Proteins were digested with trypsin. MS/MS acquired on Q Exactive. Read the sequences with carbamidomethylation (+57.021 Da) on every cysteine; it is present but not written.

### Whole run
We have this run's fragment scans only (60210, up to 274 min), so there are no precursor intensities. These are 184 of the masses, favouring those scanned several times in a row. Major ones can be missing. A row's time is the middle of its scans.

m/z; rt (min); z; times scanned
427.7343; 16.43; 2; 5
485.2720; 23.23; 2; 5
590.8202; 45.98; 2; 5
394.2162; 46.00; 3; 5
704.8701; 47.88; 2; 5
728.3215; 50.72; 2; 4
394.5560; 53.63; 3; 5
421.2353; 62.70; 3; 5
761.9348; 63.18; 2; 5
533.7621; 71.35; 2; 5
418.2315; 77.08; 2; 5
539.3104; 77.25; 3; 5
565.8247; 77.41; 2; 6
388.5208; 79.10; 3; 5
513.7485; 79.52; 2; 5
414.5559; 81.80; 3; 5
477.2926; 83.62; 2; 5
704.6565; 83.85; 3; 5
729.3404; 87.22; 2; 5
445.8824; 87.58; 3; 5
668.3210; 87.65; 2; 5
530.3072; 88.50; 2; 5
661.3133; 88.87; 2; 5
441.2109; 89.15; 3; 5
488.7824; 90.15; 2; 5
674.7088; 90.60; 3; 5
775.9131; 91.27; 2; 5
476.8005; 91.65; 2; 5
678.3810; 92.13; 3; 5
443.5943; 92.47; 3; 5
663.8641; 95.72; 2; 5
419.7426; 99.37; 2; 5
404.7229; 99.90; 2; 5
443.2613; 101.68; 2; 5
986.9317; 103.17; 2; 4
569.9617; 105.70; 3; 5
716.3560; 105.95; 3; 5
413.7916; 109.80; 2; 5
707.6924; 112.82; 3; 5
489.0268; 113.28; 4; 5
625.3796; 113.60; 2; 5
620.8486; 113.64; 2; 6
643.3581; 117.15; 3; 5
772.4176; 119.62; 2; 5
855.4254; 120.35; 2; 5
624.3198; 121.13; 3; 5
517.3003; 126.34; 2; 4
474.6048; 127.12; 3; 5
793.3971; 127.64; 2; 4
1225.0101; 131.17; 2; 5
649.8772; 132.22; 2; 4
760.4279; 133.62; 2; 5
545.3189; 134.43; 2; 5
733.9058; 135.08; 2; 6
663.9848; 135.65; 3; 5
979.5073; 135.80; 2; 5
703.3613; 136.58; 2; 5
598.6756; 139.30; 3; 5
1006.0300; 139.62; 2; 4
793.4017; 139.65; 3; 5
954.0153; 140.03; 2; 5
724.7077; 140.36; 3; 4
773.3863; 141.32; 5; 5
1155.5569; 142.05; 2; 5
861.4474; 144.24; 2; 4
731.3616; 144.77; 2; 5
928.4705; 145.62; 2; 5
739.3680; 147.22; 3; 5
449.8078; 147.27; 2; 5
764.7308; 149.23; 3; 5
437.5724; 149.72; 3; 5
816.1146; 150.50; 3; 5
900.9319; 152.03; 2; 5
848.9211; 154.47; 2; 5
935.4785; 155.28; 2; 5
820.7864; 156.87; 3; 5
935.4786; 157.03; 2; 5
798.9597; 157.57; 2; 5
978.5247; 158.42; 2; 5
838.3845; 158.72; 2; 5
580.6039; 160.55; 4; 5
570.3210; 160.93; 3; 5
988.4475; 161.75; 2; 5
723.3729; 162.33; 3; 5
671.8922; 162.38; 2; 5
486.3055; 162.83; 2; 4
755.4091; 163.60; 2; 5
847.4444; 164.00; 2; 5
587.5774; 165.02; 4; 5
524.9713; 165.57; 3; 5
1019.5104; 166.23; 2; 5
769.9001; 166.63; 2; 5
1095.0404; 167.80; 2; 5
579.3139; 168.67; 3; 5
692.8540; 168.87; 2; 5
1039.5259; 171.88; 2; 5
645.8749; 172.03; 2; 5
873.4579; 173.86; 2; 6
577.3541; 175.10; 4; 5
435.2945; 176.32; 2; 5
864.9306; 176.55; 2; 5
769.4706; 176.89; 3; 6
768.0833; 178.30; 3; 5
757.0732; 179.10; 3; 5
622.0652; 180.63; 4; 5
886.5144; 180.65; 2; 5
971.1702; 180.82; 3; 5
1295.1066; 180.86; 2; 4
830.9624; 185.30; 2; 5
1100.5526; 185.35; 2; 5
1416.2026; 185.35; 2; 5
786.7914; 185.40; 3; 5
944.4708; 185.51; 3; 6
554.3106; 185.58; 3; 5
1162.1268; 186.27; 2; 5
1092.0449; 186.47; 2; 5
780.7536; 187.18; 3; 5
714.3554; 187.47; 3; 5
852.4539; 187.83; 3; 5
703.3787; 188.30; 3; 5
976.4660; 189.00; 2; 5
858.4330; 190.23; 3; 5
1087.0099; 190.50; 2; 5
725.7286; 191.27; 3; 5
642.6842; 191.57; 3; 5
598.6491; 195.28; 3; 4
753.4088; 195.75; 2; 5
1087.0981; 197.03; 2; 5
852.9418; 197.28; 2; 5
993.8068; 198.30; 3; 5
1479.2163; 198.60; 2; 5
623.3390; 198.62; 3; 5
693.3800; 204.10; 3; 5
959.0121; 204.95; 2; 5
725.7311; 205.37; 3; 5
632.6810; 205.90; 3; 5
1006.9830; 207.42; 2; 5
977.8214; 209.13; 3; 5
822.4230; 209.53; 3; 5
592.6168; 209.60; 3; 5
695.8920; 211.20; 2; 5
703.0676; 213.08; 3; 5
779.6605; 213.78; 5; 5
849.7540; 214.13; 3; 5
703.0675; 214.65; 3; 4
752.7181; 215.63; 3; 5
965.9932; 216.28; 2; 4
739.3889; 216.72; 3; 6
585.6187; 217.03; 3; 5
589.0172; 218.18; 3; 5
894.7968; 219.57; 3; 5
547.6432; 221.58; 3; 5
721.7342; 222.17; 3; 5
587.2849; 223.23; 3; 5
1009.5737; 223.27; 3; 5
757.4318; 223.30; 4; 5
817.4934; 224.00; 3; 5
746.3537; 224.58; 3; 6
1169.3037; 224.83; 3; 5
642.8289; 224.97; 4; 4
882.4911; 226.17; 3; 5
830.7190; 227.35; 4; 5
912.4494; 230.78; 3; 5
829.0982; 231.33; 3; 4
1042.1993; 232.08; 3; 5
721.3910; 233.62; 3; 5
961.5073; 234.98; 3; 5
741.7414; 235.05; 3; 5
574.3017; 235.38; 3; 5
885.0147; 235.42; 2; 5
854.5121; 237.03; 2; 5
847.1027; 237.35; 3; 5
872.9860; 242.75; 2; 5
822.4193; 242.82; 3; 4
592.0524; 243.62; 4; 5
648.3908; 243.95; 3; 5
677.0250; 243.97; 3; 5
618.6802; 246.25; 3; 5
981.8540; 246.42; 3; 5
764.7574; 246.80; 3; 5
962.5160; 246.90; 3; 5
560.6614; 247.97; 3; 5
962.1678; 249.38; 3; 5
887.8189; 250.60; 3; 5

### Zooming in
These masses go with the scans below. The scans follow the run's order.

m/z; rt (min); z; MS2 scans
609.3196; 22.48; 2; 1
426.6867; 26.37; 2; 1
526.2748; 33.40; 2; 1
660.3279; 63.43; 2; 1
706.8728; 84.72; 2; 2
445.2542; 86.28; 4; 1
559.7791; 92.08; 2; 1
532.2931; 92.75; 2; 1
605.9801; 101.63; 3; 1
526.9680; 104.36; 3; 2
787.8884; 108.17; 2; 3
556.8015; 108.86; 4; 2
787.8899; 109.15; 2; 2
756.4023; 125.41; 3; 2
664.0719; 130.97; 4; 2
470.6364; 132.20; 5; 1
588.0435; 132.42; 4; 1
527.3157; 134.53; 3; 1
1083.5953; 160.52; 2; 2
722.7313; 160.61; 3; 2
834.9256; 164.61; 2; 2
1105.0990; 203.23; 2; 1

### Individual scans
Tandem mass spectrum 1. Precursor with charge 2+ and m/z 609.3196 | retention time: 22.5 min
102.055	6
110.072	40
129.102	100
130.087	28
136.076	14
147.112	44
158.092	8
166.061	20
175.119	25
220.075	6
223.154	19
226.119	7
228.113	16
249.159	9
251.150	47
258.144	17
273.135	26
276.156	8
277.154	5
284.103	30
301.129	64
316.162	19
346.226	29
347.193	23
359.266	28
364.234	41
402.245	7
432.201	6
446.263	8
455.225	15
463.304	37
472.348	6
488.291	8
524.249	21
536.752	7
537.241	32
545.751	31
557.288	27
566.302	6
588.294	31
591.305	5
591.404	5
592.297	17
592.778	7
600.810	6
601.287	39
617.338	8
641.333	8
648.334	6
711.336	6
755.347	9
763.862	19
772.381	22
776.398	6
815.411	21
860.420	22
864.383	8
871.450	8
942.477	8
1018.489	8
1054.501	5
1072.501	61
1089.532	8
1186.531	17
Sequences that fit: {"KANQQAMVAEK": 0.99}
Fragment assignments:
102.055	6	imm E
110.072	40	unknown
129.102	100	y1-18
130.087	28	y1-17
136.076	14	unknown
147.112	44	y1
158.092	8	unknown
166.061	20	unknown
175.119	25	unknown
220.075	6	unknown
223.154	19	unknown
226.119	7	unknown
228.113	16	unknown
249.159	9	unknown
251.150	47	unknown
258.144	17	y2-18
273.135	26	unknown
276.156	8	y2
277.154	5	unknown
284.103	30	unknown
301.129	64	unknown
316.162	19	y6-17^2
346.226	29	unknown
347.193	23	y3
359.266	28	unknown
364.234	41	unknown
402.245	7	unknown
432.201	6	unknown
446.263	8	y4
455.225	15	unknown
463.304	37	unknown
472.348	6	unknown
488.291	8	unknown
524.249	21	unknown
536.752	7	y10-17^2
537.241	32	unknown
545.751	31	unknown
557.288	27	unknown
566.302	6	unknown
588.294	31	unknown
591.305	5	unknown
591.404	5	unknown
592.297	17	unknown
592.778	7	unknown
600.810	6	precursor-17^2
601.287	39	unknown
617.338	8	unknown
641.333	8	b6
648.334	6	y6
711.336	6	unknown
755.347	9	b7-17
763.862	19	unknown
772.381	22	b7
776.398	6	y7
815.411	21	unknown
860.420	22	unknown
864.383	8	unknown
871.450	8	b8
942.477	8	b9
1018.489	8	y9
1054.501	5	b10-17
1072.501	61	y10-17
1089.532	8	y10
1186.531	17	unknown

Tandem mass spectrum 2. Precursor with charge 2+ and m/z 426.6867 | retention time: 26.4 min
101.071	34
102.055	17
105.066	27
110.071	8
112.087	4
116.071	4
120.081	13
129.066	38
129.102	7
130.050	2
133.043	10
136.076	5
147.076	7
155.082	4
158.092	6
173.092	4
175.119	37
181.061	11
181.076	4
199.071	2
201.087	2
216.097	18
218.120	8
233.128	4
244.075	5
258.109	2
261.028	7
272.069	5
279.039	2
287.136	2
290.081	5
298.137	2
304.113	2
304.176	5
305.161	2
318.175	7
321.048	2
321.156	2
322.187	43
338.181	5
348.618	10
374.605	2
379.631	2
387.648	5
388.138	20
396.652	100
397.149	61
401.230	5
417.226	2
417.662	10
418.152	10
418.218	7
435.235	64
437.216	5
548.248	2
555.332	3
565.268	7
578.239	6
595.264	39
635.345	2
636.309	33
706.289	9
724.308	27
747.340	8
Sequences that fit: {"GAECPYR": 0.98}
Fragment assignments:
101.071	34	a2
102.055	17	imm E
105.066	27	unknown
110.071	8	unknown
112.087	4	imm R-17
116.071	4	unknown
120.081	13	unknown
129.066	38	b2
129.102	7	unknown
130.050	2	unknown
133.043	10	imm C(cam)
136.076	5	imm Y
147.076	7	unknown
155.082	4	unknown
158.092	6	y1-17
173.092	4	unknown
175.119	37	y1
181.061	11	unknown
181.076	4	unknown
199.071	2	unknown
201.087	2	unknown
216.097	18	unknown
218.120	8	unknown
233.128	4	unknown
244.075	5	unknown
258.109	2	b3
261.028	7	unknown
272.069	5	unknown
279.039	2	unknown
287.136	2	unknown
290.081	5	unknown
298.137	2	y4^2
304.113	2	unknown
304.176	5	unknown
305.161	2	unknown
318.175	7	unknown
321.048	2	unknown
321.156	2	y2-17
322.187	43	unknown
338.181	5	y2
348.618	10	unknown
374.605	2	unknown
379.631	2	unknown
387.648	5	unknown
388.138	20	unknown
396.652	100	unknown
397.149	61	unknown
401.230	5	unknown
417.226	2	y3-18
417.662	10	unknown
418.152	10	unknown
418.218	7	unknown
435.235	64	y3
437.216	5	unknown
548.248	2	unknown
555.332	3	unknown
565.268	7	unknown
578.239	6	y4-17
595.264	39	y4
635.345	2	unknown
636.309	33	unknown
706.289	9	unknown
724.308	27	y5
747.340	8	unknown

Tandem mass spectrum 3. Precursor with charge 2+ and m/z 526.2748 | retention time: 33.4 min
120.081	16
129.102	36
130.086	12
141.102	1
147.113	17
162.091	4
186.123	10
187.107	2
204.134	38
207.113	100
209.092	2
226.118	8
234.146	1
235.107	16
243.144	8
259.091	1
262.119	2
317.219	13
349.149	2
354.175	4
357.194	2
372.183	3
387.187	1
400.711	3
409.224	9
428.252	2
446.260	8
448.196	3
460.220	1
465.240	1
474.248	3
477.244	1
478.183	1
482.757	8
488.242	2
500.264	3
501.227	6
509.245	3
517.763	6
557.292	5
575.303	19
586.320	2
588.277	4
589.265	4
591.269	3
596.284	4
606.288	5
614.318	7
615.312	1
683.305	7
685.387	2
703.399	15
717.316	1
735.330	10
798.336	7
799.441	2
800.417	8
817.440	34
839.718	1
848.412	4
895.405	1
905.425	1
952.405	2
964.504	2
Sequences that fit: {"SFNKEEIGK": 0.99}
Fragment assignments:
120.081	16	imm F
129.102	36	y1-18
130.086	12	y1-17
141.102	1	unknown
147.113	17	y1
162.091	4	unknown
186.123	10	y2-18
187.107	2	y2-17
204.134	38	y2
207.113	100	a2
209.092	2	unknown
226.118	8	unknown
234.146	1	unknown
235.107	16	b2
243.144	8	int. NK
259.091	1	int. EE
262.119	2	int. FN
317.219	13	y3
349.149	2	b3
354.175	4	unknown
357.194	2	unknown
372.183	3	unknown
387.187	1	int. KEE
400.711	3	y7-17^2
409.224	9	y7^2
428.252	2	y4-18
446.260	8	y4
448.196	3	unknown
460.220	1	b4-17
465.240	1	unknown
474.248	3	y8-17^2
477.244	1	b4
478.183	1	unknown
482.757	8	y8^2
488.242	2	unknown
500.264	3	unknown
501.227	6	int. NKEE
509.245	3	unknown
517.763	6	precursor-17^2
557.292	5	y5-18
575.303	19	y5
586.320	2	unknown
588.277	4	b5-18
589.265	4	b5-17
591.269	3	unknown
596.284	4	unknown
606.288	5	b5
614.318	7	unknown
615.312	1	unknown
683.305	7	unknown
685.387	2	y6-18
703.399	15	y6
717.316	1	b6-18
735.330	10	b6
798.336	7	unknown
799.441	2	unknown
800.417	8	y7-17
817.440	34	y7
839.718	1	unknown
848.412	4	b7
895.405	1	unknown
905.425	1	unknown
952.405	2	unknown
964.504	2	y8

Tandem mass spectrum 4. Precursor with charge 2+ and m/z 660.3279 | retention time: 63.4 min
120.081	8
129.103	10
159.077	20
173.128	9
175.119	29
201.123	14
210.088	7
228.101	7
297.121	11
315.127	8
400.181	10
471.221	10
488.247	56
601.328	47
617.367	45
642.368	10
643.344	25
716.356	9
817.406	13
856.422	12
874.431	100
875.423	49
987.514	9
Sequences that fit: {"GTSSLGTDIPSER": 0.99}
Fragment assignments:
120.081	8	unknown
129.103	10	unknown
159.077	20	b2
173.128	9	int. SL-28
175.119	29	y1
201.123	14	int. SL
210.088	7	unknown
228.101	7	b3-18
297.121	11	unknown
315.127	8	b4-18
400.181	10	unknown
471.221	10	y4-17
488.247	56	y4
601.328	47	y5
617.367	45	unknown
642.368	10	unknown
643.344	25	unknown
716.356	9	y6
817.406	13	y7
856.422	12	y8-18
874.431	100	y8
875.423	49	unknown
987.514	9	y9

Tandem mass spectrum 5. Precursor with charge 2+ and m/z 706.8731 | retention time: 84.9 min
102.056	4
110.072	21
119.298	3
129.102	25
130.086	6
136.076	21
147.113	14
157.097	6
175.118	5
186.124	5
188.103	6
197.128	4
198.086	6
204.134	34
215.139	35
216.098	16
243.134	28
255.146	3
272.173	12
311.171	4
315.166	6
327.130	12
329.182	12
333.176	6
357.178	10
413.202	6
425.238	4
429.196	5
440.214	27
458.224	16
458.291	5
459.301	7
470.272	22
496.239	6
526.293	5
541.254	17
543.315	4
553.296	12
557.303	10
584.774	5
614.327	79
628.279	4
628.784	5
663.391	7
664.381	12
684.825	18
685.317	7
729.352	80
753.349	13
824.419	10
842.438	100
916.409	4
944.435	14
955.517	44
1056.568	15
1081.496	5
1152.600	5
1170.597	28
Sequences that fit: {"LENTLLDGSPTPR": 0.99}
Fragment assignments:
102.056	4	imm E
110.072	21	unknown
119.298	3	unknown
129.102	25	unknown
130.086	6	unknown
136.076	21	unknown
147.113	14	unknown
157.097	6	unknown
175.118	5	y1
186.124	5	unknown
188.103	6	int. NT-28
197.128	4	unknown
198.086	6	int. NT-18
204.134	34	unknown
215.139	35	a2
216.098	16	int. NT
243.134	28	b2
255.146	3	y2-17
272.173	12	y2
311.171	4	unknown
315.166	6	unknown
327.130	12	unknown
329.182	12	a3
333.176	6	unknown
357.178	10	b3
413.202	6	unknown
425.238	4	unknown
429.196	5	unknown
440.214	27	b4-18
458.224	16	b4
458.291	5	unknown
459.301	7	unknown
470.272	22	y4
496.239	6	unknown
526.293	5	unknown
541.254	17	unknown
543.315	4	unknown
553.296	12	b5-18
557.303	10	y5
584.774	5	unknown
614.327	79	y6
628.279	4	unknown
628.784	5	unknown
663.391	7	unknown
664.381	12	unknown
684.825	18	unknown
685.317	7	unknown
729.352	80	y7
753.349	13	unknown
824.419	10	y8-18
842.438	100	y8
916.409	4	unknown
944.435	14	unknown
955.517	44	y9
1056.568	15	y10
1081.496	5	unknown
1152.600	5	y11-18
1170.597	28	unknown

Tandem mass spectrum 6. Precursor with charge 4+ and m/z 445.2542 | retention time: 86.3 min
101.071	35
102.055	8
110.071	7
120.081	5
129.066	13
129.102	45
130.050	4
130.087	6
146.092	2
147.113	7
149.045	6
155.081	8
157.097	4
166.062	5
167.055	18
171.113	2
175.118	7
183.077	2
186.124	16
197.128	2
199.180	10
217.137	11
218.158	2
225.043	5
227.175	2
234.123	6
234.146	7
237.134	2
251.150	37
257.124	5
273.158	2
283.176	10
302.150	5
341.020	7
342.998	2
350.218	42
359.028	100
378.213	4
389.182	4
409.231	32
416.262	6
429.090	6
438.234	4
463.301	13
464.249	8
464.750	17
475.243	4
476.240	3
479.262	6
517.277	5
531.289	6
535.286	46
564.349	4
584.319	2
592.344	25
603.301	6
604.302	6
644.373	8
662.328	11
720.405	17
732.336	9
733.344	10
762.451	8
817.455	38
Sequences that fit: {"LHVIELGAQPGKPGFSK": 0.99}
Fragment assignments:
101.071	35	imm Q
102.055	8	imm E
110.071	7	imm H
120.081	5	imm F
129.066	13	int. GA
129.102	45	y1-18
130.050	4	unknown
130.087	6	y1-17
146.092	2	unknown
147.113	7	y1
149.045	6	unknown
155.081	8	int. PG
157.097	4	unknown
166.062	5	unknown
167.055	18	unknown
171.113	2	int. LG
175.118	7	unknown
183.077	2	unknown
186.124	16	int. GK
197.128	2	unknown
199.180	10	unknown
217.137	11	unknown
218.158	2	unknown
225.043	5	unknown
227.175	2	unknown
234.123	6	unknown
234.146	7	y2
237.134	2	int. HV
251.150	37	b2
257.124	5	int. GAQ
273.158	2	y8^3
283.176	10	int. PGK
302.150	5	int. PGF
341.020	7	unknown
342.998	2	unknown
350.218	42	b3
359.028	100	unknown
378.213	4	unknown
389.182	4	int. PGFS
409.231	32	y8^2
416.262	6	unknown
429.090	6	unknown
438.234	4	y4
463.301	13	b4
464.249	8	unknown
464.750	17	y9-17^2
475.243	4	unknown
476.240	3	unknown
479.262	6	int. HVIE
517.277	5	y5-18
531.289	6	unknown
535.286	46	y5
564.349	4	a5
584.319	2	int. PGKPGF
592.344	25	b5
603.301	6	unknown
604.302	6	unknown
644.373	8	unknown
662.328	11	unknown
720.405	17	y7
732.336	9	unknown
733.344	10	unknown
762.451	8	b7
817.455	38	y8

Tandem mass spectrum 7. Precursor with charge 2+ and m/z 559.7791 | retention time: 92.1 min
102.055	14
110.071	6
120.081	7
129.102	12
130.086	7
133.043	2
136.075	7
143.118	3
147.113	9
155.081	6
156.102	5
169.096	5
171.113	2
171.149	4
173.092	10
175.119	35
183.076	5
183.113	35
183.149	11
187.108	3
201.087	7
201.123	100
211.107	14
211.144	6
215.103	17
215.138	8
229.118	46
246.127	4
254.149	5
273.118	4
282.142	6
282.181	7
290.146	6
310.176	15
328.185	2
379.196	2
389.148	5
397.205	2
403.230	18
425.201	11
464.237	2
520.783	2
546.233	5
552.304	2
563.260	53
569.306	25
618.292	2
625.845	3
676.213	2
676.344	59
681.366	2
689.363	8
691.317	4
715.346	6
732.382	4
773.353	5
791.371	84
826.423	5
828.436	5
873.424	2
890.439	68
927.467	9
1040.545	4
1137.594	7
Sequences that fit: {"EVVDLCLDR": 0.99}
Fragment assignments:
102.055	14	a1
110.071	6	unknown
120.081	7	unknown
129.102	12	unknown
130.086	7	unknown
133.043	2	imm C(cam)
136.075	7	unknown
143.118	3	unknown
147.113	9	unknown
155.081	6	unknown
156.102	5	unknown
169.096	5	unknown
171.113	2	unknown
171.149	4	unknown
173.092	10	unknown
175.119	35	y1
183.076	5	unknown
183.113	35	unknown
183.149	11	unknown
187.108	3	int. VD-28
201.087	7	unknown
201.123	100	a2
211.107	14	b2-18
211.144	6	unknown
215.103	17	int. VD
215.138	8	unknown
229.118	46	b2
246.127	4	unknown
254.149	5	unknown
273.118	4	y2-17
282.142	6	unknown
282.181	7	unknown
290.146	6	y2
310.176	15	b3-18
328.185	2	b3
379.196	2	unknown
389.148	5	int. DLC
397.205	2	unknown
403.230	18	y3
425.201	11	b4-18
464.237	2	unknown
520.783	2	unknown
546.233	5	y4-17
552.304	2	unknown
563.260	53	y4
569.306	25	unknown
618.292	2	unknown
625.845	3	unknown
676.213	2	unknown
676.344	59	y5
681.366	2	unknown
689.363	8	unknown
691.317	4	unknown
715.346	6	unknown
732.382	4	unknown
773.353	5	unknown
791.371	84	y6
826.423	5	unknown
828.436	5	unknown
873.424	2	unknown
890.439	68	y7
927.467	9	unknown
1040.545	4	unknown
1137.594	7	unknown
Looks chimeric with: EAVELPLTHHELYK [z=3] - y1 147.113, b2 201.087, y4 552.304, y5 689.363, y6 826.423, y7 927.467, y8 1040.545

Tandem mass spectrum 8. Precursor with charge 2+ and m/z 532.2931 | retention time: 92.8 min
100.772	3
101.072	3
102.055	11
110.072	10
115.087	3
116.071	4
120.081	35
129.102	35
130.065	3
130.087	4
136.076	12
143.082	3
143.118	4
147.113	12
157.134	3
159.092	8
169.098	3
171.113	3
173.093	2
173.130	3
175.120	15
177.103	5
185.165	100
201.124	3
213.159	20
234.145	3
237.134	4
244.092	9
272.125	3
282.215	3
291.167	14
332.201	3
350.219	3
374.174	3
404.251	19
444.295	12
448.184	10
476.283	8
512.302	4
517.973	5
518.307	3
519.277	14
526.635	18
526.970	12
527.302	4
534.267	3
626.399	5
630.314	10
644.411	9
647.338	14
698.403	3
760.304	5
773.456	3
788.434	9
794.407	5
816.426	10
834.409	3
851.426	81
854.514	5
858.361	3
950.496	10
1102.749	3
Sequences that fit: {"LVGFQDLGSK": 0.99}
Fragment assignments:
100.772	3	unknown
101.072	3	imm Q
102.055	11	unknown
110.072	10	unknown
115.087	3	unknown
116.071	4	unknown
120.081	35	imm F
129.102	35	y1-18
130.065	3	unknown
130.087	4	y1-17
136.076	12	unknown
143.082	3	unknown
143.118	4	int. LG-28
147.113	12	y1
157.134	3	unknown
159.092	8	unknown
169.098	3	unknown
171.113	3	int. LG
173.093	2	unknown
173.130	3	unknown
175.120	15	unknown
177.103	5	unknown
185.165	100	a2
201.124	3	unknown
213.159	20	b2
234.145	3	y2
237.134	4	unknown
244.092	9	int. QD
272.125	3	unknown
282.215	3	unknown
291.167	14	y3
332.201	3	unknown
350.219	3	unknown
374.174	3	unknown
404.251	19	y4
444.295	12	unknown
448.184	10	int. GFQD
476.283	8	unknown
512.302	4	unknown
517.973	5	unknown
518.307	3	unknown
519.277	14	y5
526.635	18	unknown
526.970	12	unknown
527.302	4	b5-18
534.267	3	unknown
626.399	5	unknown
630.314	10	y6-17
644.411	9	unknown
647.338	14	y6
698.403	3	unknown
760.304	5	unknown
773.456	3	unknown
788.434	9	unknown
794.407	5	y7
816.426	10	unknown
834.409	3	y8-17
851.426	81	y8
854.514	5	unknown
858.361	3	unknown
950.496	10	y9
1102.749	3	unknown

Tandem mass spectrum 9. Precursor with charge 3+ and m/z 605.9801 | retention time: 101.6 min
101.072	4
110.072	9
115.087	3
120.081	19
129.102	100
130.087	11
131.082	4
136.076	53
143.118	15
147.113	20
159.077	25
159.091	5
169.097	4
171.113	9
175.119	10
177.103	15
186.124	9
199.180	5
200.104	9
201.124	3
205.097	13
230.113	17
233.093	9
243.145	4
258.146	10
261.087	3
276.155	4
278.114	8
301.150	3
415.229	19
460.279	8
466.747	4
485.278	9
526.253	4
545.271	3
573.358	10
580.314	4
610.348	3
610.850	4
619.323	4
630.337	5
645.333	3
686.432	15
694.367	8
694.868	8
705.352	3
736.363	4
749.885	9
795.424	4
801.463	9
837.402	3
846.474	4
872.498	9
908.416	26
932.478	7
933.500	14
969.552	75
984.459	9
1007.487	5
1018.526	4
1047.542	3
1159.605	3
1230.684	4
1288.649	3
Sequences that fit: {"TGAAQVEGGIHGLVSYEK": 0.99}
Fragment assignments:
101.072	4	imm Q
110.072	9	imm H
115.087	3	unknown
120.081	19	unknown
129.102	100	y1-18
130.087	11	y1-17
131.082	4	a2
136.076	53	imm Y
143.118	15	unknown
147.113	20	y1
159.077	25	b2
159.091	5	unknown
169.097	4	unknown
171.113	9	unknown
175.119	10	unknown
177.103	15	unknown
186.124	9	unknown
199.180	5	unknown
200.104	9	int. GAA
201.124	3	unknown
205.097	13	unknown
230.113	17	b3
233.093	9	unknown
243.145	4	unknown
258.146	10	y2-18
261.087	3	unknown
276.155	4	y2
278.114	8	unknown
301.150	3	b4
415.229	19	unknown
460.279	8	unknown
466.747	4	y8^2
485.278	9	unknown
526.253	4	y4
545.271	3	unknown
573.358	10	unknown
580.314	4	y11^2
610.348	3	unknown
610.850	4	unknown
619.323	4	unknown
630.337	5	unknown
645.333	3	unknown
686.432	15	unknown
694.367	8	y13^2
694.868	8	y13^2 iso1
705.352	3	unknown
736.363	4	unknown
749.885	9	y14-17^2
795.424	4	y7
801.463	9	unknown
837.402	3	unknown
846.474	4	unknown
872.498	9	unknown
908.416	26	unknown
932.478	7	y8
933.500	14	unknown
969.552	75	unknown
984.459	9	unknown
1007.487	5	unknown
1018.526	4	unknown
1047.542	3	unknown
1159.605	3	y11
1230.684	4	unknown
1288.649	3	y12

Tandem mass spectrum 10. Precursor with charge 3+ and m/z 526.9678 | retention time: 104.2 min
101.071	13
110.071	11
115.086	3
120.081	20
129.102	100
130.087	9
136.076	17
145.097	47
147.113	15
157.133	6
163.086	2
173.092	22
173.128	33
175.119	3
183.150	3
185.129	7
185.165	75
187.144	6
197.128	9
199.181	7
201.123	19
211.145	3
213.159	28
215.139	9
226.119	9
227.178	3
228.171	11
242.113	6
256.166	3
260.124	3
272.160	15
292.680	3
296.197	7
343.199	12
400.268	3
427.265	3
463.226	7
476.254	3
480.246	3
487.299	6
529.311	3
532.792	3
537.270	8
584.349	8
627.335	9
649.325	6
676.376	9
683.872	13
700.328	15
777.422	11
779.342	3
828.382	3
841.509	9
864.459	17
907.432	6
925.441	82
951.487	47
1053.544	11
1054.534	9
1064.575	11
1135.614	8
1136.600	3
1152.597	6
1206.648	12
Sequences that fit: {"VLLTVKPQYGFGEK": 0.99}
Fragment assignments:
101.071	13	imm Q
110.071	11	unknown
115.086	3	unknown
120.081	20	imm F
129.102	100	y1-18
130.087	9	y1-17
136.076	17	imm Y
145.097	47	unknown
147.113	15	y1
157.133	6	unknown
163.086	2	unknown
173.092	22	unknown
173.128	33	unknown
175.119	3	unknown
183.150	3	unknown
185.129	7	unknown
185.165	75	a2
187.144	6	unknown
197.128	9	unknown
199.181	7	unknown
201.123	19	unknown
211.145	3	unknown
213.159	28	b2
215.139	9	unknown
226.119	9	unknown
227.178	3	unknown
228.171	11	unknown
242.113	6	unknown
256.166	3	unknown
260.124	3	unknown
272.160	15	unknown
292.680	3	unknown
296.197	7	unknown
343.199	12	unknown
400.268	3	unknown
427.265	3	unknown
463.226	7	y8^2
476.254	3	unknown
480.246	3	y4
487.299	6	unknown
529.311	3	unknown
532.792	3	unknown
537.270	8	y5
584.349	8	unknown
627.335	9	y11^2
649.325	6	unknown
676.376	9	unknown
683.872	13	y12^2
700.328	15	y6
777.422	11	unknown
779.342	3	unknown
828.382	3	y7
841.509	9	unknown
864.459	17	unknown
907.432	6	y8-18
925.441	82	y8
951.487	47	unknown
1053.544	11	y9
1054.534	9	unknown
1064.575	11	unknown
1135.614	8	unknown
1136.600	3	unknown
1152.597	6	y10
1206.648	12	unknown

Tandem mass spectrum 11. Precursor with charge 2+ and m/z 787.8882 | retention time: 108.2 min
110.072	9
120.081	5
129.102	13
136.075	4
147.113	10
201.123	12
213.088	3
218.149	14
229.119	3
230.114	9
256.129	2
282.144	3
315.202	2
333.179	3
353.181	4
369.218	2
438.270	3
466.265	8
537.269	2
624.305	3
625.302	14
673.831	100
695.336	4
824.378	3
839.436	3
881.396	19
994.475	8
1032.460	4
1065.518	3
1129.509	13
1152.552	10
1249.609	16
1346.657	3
Sequences that fit: {"DLPPSAIGEASGFDAK": 0.99}
Fragment assignments:
110.072	9	unknown
120.081	5	imm F
129.102	13	y1-18
136.075	4	unknown
147.113	10	y1
201.123	12	a2
213.088	3	unknown
218.149	14	y2
229.119	3	b2
230.114	9	unknown
256.129	2	int. PSA
282.144	3	int. PPS
315.202	2	unknown
333.179	3	y3
353.181	4	int. PPSA
369.218	2	unknown
438.270	3	unknown
466.265	8	int. PPSAI
537.269	2	y5
624.305	3	y6
625.302	14	y13^2
673.831	100	y14^2
695.336	4	y7
824.378	3	y8
839.436	3	unknown
881.396	19	y9
994.475	8	y10
1032.460	4	unknown
1065.518	3	y11
1129.509	13	unknown
1152.552	10	y12
1249.609	16	y13
1346.657	3	y14

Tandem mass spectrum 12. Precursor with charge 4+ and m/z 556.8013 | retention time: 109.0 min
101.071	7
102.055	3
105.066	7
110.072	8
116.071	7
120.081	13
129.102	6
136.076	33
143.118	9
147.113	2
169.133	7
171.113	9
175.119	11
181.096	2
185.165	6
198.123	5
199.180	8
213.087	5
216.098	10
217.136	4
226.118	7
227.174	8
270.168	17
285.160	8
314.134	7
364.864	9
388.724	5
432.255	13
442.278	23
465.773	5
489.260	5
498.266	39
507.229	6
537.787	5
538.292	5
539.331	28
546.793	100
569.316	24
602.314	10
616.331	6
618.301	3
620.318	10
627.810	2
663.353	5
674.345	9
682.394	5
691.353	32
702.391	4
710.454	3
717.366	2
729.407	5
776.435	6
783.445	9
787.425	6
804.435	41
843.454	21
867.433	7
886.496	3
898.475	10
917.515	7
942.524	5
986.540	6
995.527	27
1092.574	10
Sequences that fit: {"GGGPTHLAILSQPPDTIHGSLR": 0.99}
Fragment assignments:
101.071	7	imm Q
102.055	3	unknown
105.066	7	unknown
110.072	8	imm H
116.071	7	unknown
120.081	13	unknown
129.102	6	unknown
136.076	33	unknown
143.118	9	unknown
147.113	2	unknown
169.133	7	unknown
171.113	9	unknown
175.119	11	y1
181.096	2	unknown
185.165	6	unknown
198.123	5	int. QP-28
199.180	8	int. IL-28
213.087	5	int. PD
216.098	10	int. SQ
217.136	4	unknown
226.118	7	int. QP
227.174	8	int. IL
270.168	17	unknown
285.160	8	y5^2
314.134	7	int. PDT
364.864	9	y10^3
388.724	5	unknown
432.255	13	y4
442.278	23	unknown
465.773	5	unknown
489.260	5	y9-18^2
498.266	39	y9^2
507.229	6	b6
537.787	5	y10-18^2
538.292	5	y10-18^2 iso1
539.331	28	unknown
546.793	100	y10^2
569.316	24	y5
602.314	10	unknown
616.331	6	unknown
618.301	3	unknown
620.318	10	b7
627.810	2	unknown
663.353	5	a8
674.345	9	unknown
682.394	5	y6
691.353	32	b8
702.391	4	unknown
710.454	3	unknown
717.366	2	unknown
729.407	5	unknown
776.435	6	a9
783.445	9	y7
787.425	6	unknown
804.435	41	b9
843.454	21	unknown
867.433	7	unknown
886.496	3	unknown
898.475	10	y8
917.515	7	b10
942.524	5	unknown
986.540	6	b11-18
995.527	27	y9
1092.574	10	y10

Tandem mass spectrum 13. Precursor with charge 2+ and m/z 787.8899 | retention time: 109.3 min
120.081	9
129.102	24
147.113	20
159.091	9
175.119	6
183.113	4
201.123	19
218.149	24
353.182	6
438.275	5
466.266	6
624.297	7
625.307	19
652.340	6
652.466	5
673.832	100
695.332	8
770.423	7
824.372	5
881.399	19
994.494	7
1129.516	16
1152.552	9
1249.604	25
Same precursor as scan 11. The peaks in common include that scan's y6, y7, y8, y9, y12, y13, y13^2 and y14^2.
Sequences that fit: {"DLPPSAIGEASGFDAK": 0.99}
Fragment assignments:
120.081	9	imm F
129.102	24	y1-18
147.113	20	y1
159.091	9	unknown
175.119	6	unknown
183.113	4	unknown
201.123	19	a2
218.149	24	y2
353.182	6	int. PPSA
438.275	5	unknown
466.266	6	int. PPSAI
624.297	7	y6
625.307	19	y13^2
652.340	6	unknown
652.466	5	unknown
673.832	100	y14^2
695.332	8	y7
770.423	7	unknown
824.372	5	y8
881.399	19	y9
994.494	7	unknown
1129.516	16	unknown
1152.552	9	y12
1249.604	25	y13

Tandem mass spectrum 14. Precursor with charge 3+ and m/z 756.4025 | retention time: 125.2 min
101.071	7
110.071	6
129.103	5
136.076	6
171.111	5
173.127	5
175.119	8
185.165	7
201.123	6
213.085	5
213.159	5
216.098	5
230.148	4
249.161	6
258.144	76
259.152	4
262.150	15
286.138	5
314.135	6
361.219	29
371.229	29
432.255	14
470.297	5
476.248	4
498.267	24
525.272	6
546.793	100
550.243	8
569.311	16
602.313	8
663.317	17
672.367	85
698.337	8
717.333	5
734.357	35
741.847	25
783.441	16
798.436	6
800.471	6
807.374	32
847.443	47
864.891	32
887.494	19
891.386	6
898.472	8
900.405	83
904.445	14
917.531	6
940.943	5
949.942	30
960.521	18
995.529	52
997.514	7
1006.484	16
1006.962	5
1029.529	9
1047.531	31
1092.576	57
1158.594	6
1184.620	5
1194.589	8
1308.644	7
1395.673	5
Against scan 12, the neutral mass is about 43.01 Da heavier. Recurring here: scan 12's y4, y5, y7, y8, y9, y9^2, y10 and y10^2. Moved by the same mass: that scan's b6 to 550.243, b7 to 663.317, b8 to 734.357, b9 to 847.443, b10 to 960.521.
Sequences that fit: {"[Carbamyl]-GGGPTHLAILSQPPDTIHGSLR": 0.65}
Fragment assignments:
101.071	7	imm Q
110.071	6	imm H
129.103	5	unknown
136.076	6	unknown
171.111	5	unknown
173.127	5	unknown
175.119	8	y1
185.165	7	unknown
201.123	6	unknown
213.085	5	unknown
213.159	5	unknown
216.098	5	unknown
230.148	4	unknown
249.161	6	unknown
258.144	76	int. GSL
259.152	4	unknown
262.150	15	unknown
286.138	5	unknown
314.135	6	int. PDT
361.219	29	unknown
371.229	29	unknown
432.255	14	y4
470.297	5	unknown
476.248	4	unknown
498.267	24	y9^2
525.272	6	unknown
546.793	100	y10^2
550.243	8	b6
569.311	16	y5
602.313	8	y11-17^2
663.317	17	b7
672.367	85	unknown
698.337	8	unknown
717.333	5	unknown
734.357	35	b8
741.847	25	unknown
783.441	16	y7
798.436	6	unknown
800.471	6	unknown
807.374	32	unknown
847.443	47	b9
864.891	32	unknown
887.494	19	unknown
891.386	6	unknown
898.472	8	y8
900.405	83	unknown
904.445	14	unknown
917.531	6	unknown
940.943	5	unknown
949.942	30	unknown
960.521	18	b10
995.529	52	y9
997.514	7	unknown
1006.484	16	unknown
1006.962	5	unknown
1029.529	9	b11-18
1047.531	31	unknown
1092.576	57	y10
1158.594	6	b12-17
1184.620	5	unknown
1194.589	8	unknown
1308.644	7	unknown
1395.673	5	unknown

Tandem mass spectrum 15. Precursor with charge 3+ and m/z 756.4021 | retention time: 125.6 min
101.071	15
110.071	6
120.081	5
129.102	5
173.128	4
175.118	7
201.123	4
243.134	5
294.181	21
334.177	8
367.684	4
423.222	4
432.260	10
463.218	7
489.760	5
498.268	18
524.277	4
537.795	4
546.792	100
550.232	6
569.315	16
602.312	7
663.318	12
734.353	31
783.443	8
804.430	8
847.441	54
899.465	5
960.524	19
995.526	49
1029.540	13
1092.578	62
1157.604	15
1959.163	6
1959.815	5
Against scan 12, this peptide measures about 43.01 Da heavier. Shared peaks include that scan's y1, y4, y5, y7, y9, y9^2, y10 and y10^2. Shifted by that mass: that scan's b6 to 550.232, b7 to 663.318, b8 to 734.353, b9 to 847.441, b10 to 960.524.
Sequences that fit: {"[Carbamyl]-GGGPTHLAILSQPPDTIHGSLR": 0.75}
Fragment assignments:
101.071	15	imm Q
110.071	6	imm H
120.081	5	unknown
129.102	5	unknown
173.128	4	int. LS-28
175.118	7	y1
201.123	4	int. LS
243.134	5	unknown
294.181	21	unknown
334.177	8	unknown
367.684	4	b8^2
423.222	4	unknown
432.260	10	y4
463.218	7	unknown
489.760	5	y9-17^2
498.268	18	y9^2
524.277	4	b11^2
537.795	4	y10-18^2
546.792	100	y10^2
550.232	6	b6
569.315	16	y5
602.312	7	y11-17^2
663.318	12	b7
734.353	31	b8
783.443	8	y7
804.430	8	unknown
847.441	54	b9
899.465	5	unknown
960.524	19	b10
995.526	49	y9
1029.540	13	b11-18
1092.578	62	y10
1157.604	15	b12-18
1959.163	6	unknown
1959.815	5	unknown

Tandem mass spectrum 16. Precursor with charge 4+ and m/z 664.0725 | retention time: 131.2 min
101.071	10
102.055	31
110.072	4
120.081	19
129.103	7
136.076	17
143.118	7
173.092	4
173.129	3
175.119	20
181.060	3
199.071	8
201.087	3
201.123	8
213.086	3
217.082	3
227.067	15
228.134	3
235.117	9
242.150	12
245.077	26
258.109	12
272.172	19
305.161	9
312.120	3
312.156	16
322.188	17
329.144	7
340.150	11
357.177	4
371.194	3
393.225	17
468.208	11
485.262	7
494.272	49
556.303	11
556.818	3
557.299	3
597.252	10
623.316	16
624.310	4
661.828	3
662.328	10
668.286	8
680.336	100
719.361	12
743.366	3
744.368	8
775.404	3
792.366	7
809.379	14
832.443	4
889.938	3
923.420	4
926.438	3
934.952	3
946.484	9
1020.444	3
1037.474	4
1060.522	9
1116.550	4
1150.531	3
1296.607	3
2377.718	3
Sequences that fit: no confident match

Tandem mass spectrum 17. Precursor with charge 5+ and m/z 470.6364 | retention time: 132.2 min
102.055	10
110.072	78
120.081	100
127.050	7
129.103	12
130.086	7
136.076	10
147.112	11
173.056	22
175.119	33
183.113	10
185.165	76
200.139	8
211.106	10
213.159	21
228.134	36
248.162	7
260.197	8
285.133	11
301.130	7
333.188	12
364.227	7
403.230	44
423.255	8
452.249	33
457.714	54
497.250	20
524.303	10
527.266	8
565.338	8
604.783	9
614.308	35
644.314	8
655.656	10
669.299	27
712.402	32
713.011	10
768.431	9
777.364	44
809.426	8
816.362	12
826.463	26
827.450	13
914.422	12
Sequences that fit: {"LVGDARPGDFLFFHYSGHGTR": 0.90}
Fragment assignments:
102.055	10	unknown
110.072	78	imm H
120.081	100	imm F
127.050	7	unknown
129.103	12	unknown
130.086	7	unknown
136.076	10	imm Y
147.112	11	unknown
173.056	22	int. GD
175.119	33	y1
183.113	10	unknown
185.165	76	a2
200.139	8	unknown
211.106	10	unknown
213.159	21	b2
228.134	36	unknown
248.162	7	unknown
260.197	8	unknown
285.133	11	int. FH
301.130	7	int. HY
333.188	12	y3
364.227	7	unknown
403.230	44	unknown
423.255	8	unknown
452.249	33	unknown
457.714	54	y8^2
497.250	20	unknown
524.303	10	unknown
527.266	8	y5
565.338	8	unknown
604.783	9	y10^2
614.308	35	unknown
644.314	8	unknown
655.656	10	y17^3
669.299	27	unknown
712.402	32	unknown
713.011	10	y19^3
768.431	9	unknown
777.364	44	y7
809.426	8	unknown
816.362	12	unknown
826.463	26	unknown
827.450	13	unknown
914.422	12	y8

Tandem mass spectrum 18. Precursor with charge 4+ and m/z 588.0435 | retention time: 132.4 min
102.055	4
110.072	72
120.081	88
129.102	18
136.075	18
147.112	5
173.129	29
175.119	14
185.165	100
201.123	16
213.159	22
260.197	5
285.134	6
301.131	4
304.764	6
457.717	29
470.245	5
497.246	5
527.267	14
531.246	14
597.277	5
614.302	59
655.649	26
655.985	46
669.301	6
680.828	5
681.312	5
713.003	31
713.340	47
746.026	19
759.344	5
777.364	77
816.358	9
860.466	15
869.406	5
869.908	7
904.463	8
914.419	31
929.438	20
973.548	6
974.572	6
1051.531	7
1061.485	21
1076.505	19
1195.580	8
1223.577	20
The same neutral mass as scan 17, in a different charge state and at about the same time. Recurring here: that scan's b2, y1, y5, y7, y8, y8^2, y17^3 and y19^3.
Sequences that fit: {"LVGDARPGDFLFFHYSGHGTR": 0.99}
Fragment assignments:
102.055	4	unknown
110.072	72	imm H
120.081	88	imm F
129.102	18	unknown
136.075	18	imm Y
147.112	5	unknown
173.129	29	unknown
175.119	14	y1
185.165	100	a2
201.123	16	unknown
213.159	22	b2
260.197	5	unknown
285.134	6	int. FH
301.131	4	int. HY
304.764	6	unknown
457.717	29	y8^2
470.245	5	y4
497.246	5	unknown
527.267	14	y5
531.246	14	y9^2
597.277	5	y6-17
614.302	59	y6
655.649	26	y17^3
655.985	46	y17^3 iso1
669.301	6	unknown
680.828	5	unknown
681.312	5	unknown
713.003	31	y19^3
713.340	47	y19^3 iso1
746.026	19	y20^3
759.344	5	y7-18
777.364	77	y7
816.358	9	unknown
860.466	15	unknown
869.406	5	y15^2
869.908	7	y15^2 iso1
904.463	8	unknown
914.419	31	y8
929.438	20	unknown
973.548	6	unknown
974.572	6	unknown
1051.531	7	unknown
1061.485	21	y9
1076.505	19	unknown
1195.580	8	unknown
1223.577	20	unknown

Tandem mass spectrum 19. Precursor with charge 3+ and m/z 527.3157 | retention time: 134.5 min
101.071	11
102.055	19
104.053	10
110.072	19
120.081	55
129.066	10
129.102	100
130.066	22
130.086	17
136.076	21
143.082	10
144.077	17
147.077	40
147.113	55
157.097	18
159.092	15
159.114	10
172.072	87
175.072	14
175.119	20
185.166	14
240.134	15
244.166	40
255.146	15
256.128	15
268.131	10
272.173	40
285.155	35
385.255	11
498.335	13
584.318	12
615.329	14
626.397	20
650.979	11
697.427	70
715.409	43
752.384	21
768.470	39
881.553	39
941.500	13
Sequences that fit: no confident match

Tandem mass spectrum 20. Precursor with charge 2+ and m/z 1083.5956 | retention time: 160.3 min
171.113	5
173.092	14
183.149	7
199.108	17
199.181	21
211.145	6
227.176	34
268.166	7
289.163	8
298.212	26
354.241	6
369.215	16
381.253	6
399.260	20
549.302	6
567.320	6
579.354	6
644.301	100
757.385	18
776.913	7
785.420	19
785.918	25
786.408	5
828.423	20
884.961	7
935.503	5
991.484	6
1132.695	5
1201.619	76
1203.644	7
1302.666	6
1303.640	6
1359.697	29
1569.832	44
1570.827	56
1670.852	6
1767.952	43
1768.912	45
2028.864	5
Sequences that fit: {"LLATPTPLGTPLYAIPEENR": 0.99}
Fragment assignments:
171.113	5	int. LG
173.092	14	int. AT
183.149	7	int. PL-28
199.108	17	int. TP
199.181	21	a2
211.145	6	int. PL
227.176	34	b2
268.166	7	int. PLG
289.163	8	y2
298.212	26	b3
354.241	6	unknown
369.215	16	int. TPLG
381.253	6	b4-18
399.260	20	b4
549.302	6	unknown
567.320	6	unknown
579.354	6	b6-18
644.301	100	y5
757.385	18	y6
776.913	7	y14-17^2
785.420	19	y14^2
785.918	25	y14^2 iso1
786.408	5	unknown
828.423	20	y7
884.961	7	unknown
935.503	5	unknown
991.484	6	y8
1132.695	5	unknown
1201.619	76	y10
1203.644	7	unknown
1302.666	6	y11
1303.640	6	unknown
1359.697	29	y12
1569.832	44	y14
1570.827	56	y14 iso1
1670.852	6	unknown
1767.952	43	y16
1768.912	45	unknown
2028.864	5	unknown

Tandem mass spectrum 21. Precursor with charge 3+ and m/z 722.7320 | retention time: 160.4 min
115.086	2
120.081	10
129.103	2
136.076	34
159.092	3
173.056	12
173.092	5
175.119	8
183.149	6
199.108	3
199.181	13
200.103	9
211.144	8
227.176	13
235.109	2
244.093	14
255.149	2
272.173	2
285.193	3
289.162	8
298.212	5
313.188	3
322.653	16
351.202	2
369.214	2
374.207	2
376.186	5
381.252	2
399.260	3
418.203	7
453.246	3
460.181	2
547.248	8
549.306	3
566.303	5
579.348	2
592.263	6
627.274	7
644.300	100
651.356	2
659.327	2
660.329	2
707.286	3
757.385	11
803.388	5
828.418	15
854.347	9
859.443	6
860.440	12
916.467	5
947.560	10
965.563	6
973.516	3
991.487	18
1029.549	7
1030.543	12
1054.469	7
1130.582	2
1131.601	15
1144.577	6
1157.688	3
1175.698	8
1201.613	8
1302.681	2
Same neutral mass as scan 20, in a different charge state and at about the same time. Shared peaks include that scan's b4, y2, y5, y6, y7, y8, y10 and y11.
Sequences that fit: {"LLATPTPLGTPLYAIPEENR": 0.99}
Fragment assignments:
115.086	2	unknown
120.081	10	unknown
129.103	2	unknown
136.076	34	imm Y
159.092	3	unknown
173.056	12	unknown
173.092	5	int. AT
175.119	8	y1
183.149	6	int. PL-28
199.108	3	int. TP
199.181	13	a2
200.103	9	unknown
211.144	8	int. PL
227.176	13	b2
235.109	2	int. YA
244.093	14	int. EN
255.149	2	unknown
272.173	2	unknown
285.193	3	unknown
289.162	8	y2
298.212	5	b3
313.188	3	unknown
322.653	16	y5^2
351.202	2	unknown
369.214	2	int. TPLG
374.207	2	int. PLY
376.186	5	unknown
381.252	2	b4-18
399.260	3	b4
418.203	7	y3
453.246	3	unknown
460.181	2	unknown
547.248	8	y4
549.306	3	unknown
566.303	5	unknown
579.348	2	b6-18
592.263	6	unknown
627.274	7	y5-17
644.300	100	y5
651.356	2	unknown
659.327	2	unknown
660.329	2	unknown
707.286	3	unknown
757.385	11	y6
803.388	5	unknown
828.418	15	y7
854.347	9	unknown
859.443	6	unknown
860.440	12	unknown
916.467	5	unknown
947.560	10	b10-18
965.563	6	b10
973.516	3	unknown
991.487	18	y8
1029.549	7	unknown
1030.543	12	unknown
1054.469	7	unknown
1130.582	2	unknown
1131.601	15	unknown
1144.577	6	unknown
1157.688	3	b12-18
1175.698	8	b12
1201.613	8	y10
1302.681	2	y11

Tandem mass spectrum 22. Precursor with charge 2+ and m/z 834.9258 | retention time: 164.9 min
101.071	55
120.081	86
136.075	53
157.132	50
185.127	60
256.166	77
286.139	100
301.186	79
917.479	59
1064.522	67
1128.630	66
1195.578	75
Sequences that fit: {"ALAAFMFNTEEAVVR": 0.90}
Fragment assignments:
101.071	55	unknown
120.081	86	imm F
136.075	53	unknown
157.132	50	a2
185.127	60	b2
256.166	77	b3
286.139	100	unknown
301.186	79	unknown
917.479	59	y8
1064.522	67	y9
1128.630	66	unknown
1195.578	75	y10

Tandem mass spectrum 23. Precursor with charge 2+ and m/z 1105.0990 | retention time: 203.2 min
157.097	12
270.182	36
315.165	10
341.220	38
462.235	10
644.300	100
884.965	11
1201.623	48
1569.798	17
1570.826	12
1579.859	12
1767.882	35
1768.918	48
Sequences that fit: {"[Carbamyl]-LLATPTPLGTPLYAIPEENR": 0.40}
Fragment assignments:
157.097	12	b1
270.182	36	b2
315.165	10	unknown
341.220	38	b3
462.235	10	unknown
644.300	100	y5
884.965	11	unknown
1201.623	48	y10
1569.798	17	unknown
1570.826	12	unknown
1579.859	12	unknown
1767.882	35	unknown
1768.918	48	unknown

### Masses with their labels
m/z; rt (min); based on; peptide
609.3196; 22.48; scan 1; KANQQAMVAEK
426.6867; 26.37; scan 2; GAECPYR
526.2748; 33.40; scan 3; SFNKEEIGK
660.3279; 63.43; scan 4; GTSSLGTDIPSER
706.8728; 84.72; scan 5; LENTLLDGSPTPR
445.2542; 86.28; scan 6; LHVIELGAQPGKPGFSK
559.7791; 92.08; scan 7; EVVDLCLDR
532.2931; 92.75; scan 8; LVGFQDLGSK
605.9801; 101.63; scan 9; TGAAQVEGGIHGLVSYEK
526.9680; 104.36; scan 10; VLLTVKPQYGFGEK
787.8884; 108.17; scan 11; DLPPSAIGEASGFDAK
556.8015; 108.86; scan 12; GGGPTHLAILSQPPDTIHGSLR
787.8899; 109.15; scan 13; DLPPSAIGEASGFDAK
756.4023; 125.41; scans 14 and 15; [Carbamyl]-GGGPTHLAILSQPPDTIHGSLR (uncertain)
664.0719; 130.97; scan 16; unassigned
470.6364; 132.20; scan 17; LVGDARPGDFLFFHYSGHGTR
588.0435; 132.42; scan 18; LVGDARPGDFLFFHYSGHGTR
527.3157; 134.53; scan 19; unassigned
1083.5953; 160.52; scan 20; LLATPTPLGTPLYAIPEENR
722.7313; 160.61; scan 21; LLATPTPLGTPLYAIPEENR
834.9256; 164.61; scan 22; ALAAFMFNTEEAVVR
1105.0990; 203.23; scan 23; [Carbamyl]-LLATPTPLGTPLYAIPEENR (only a guess)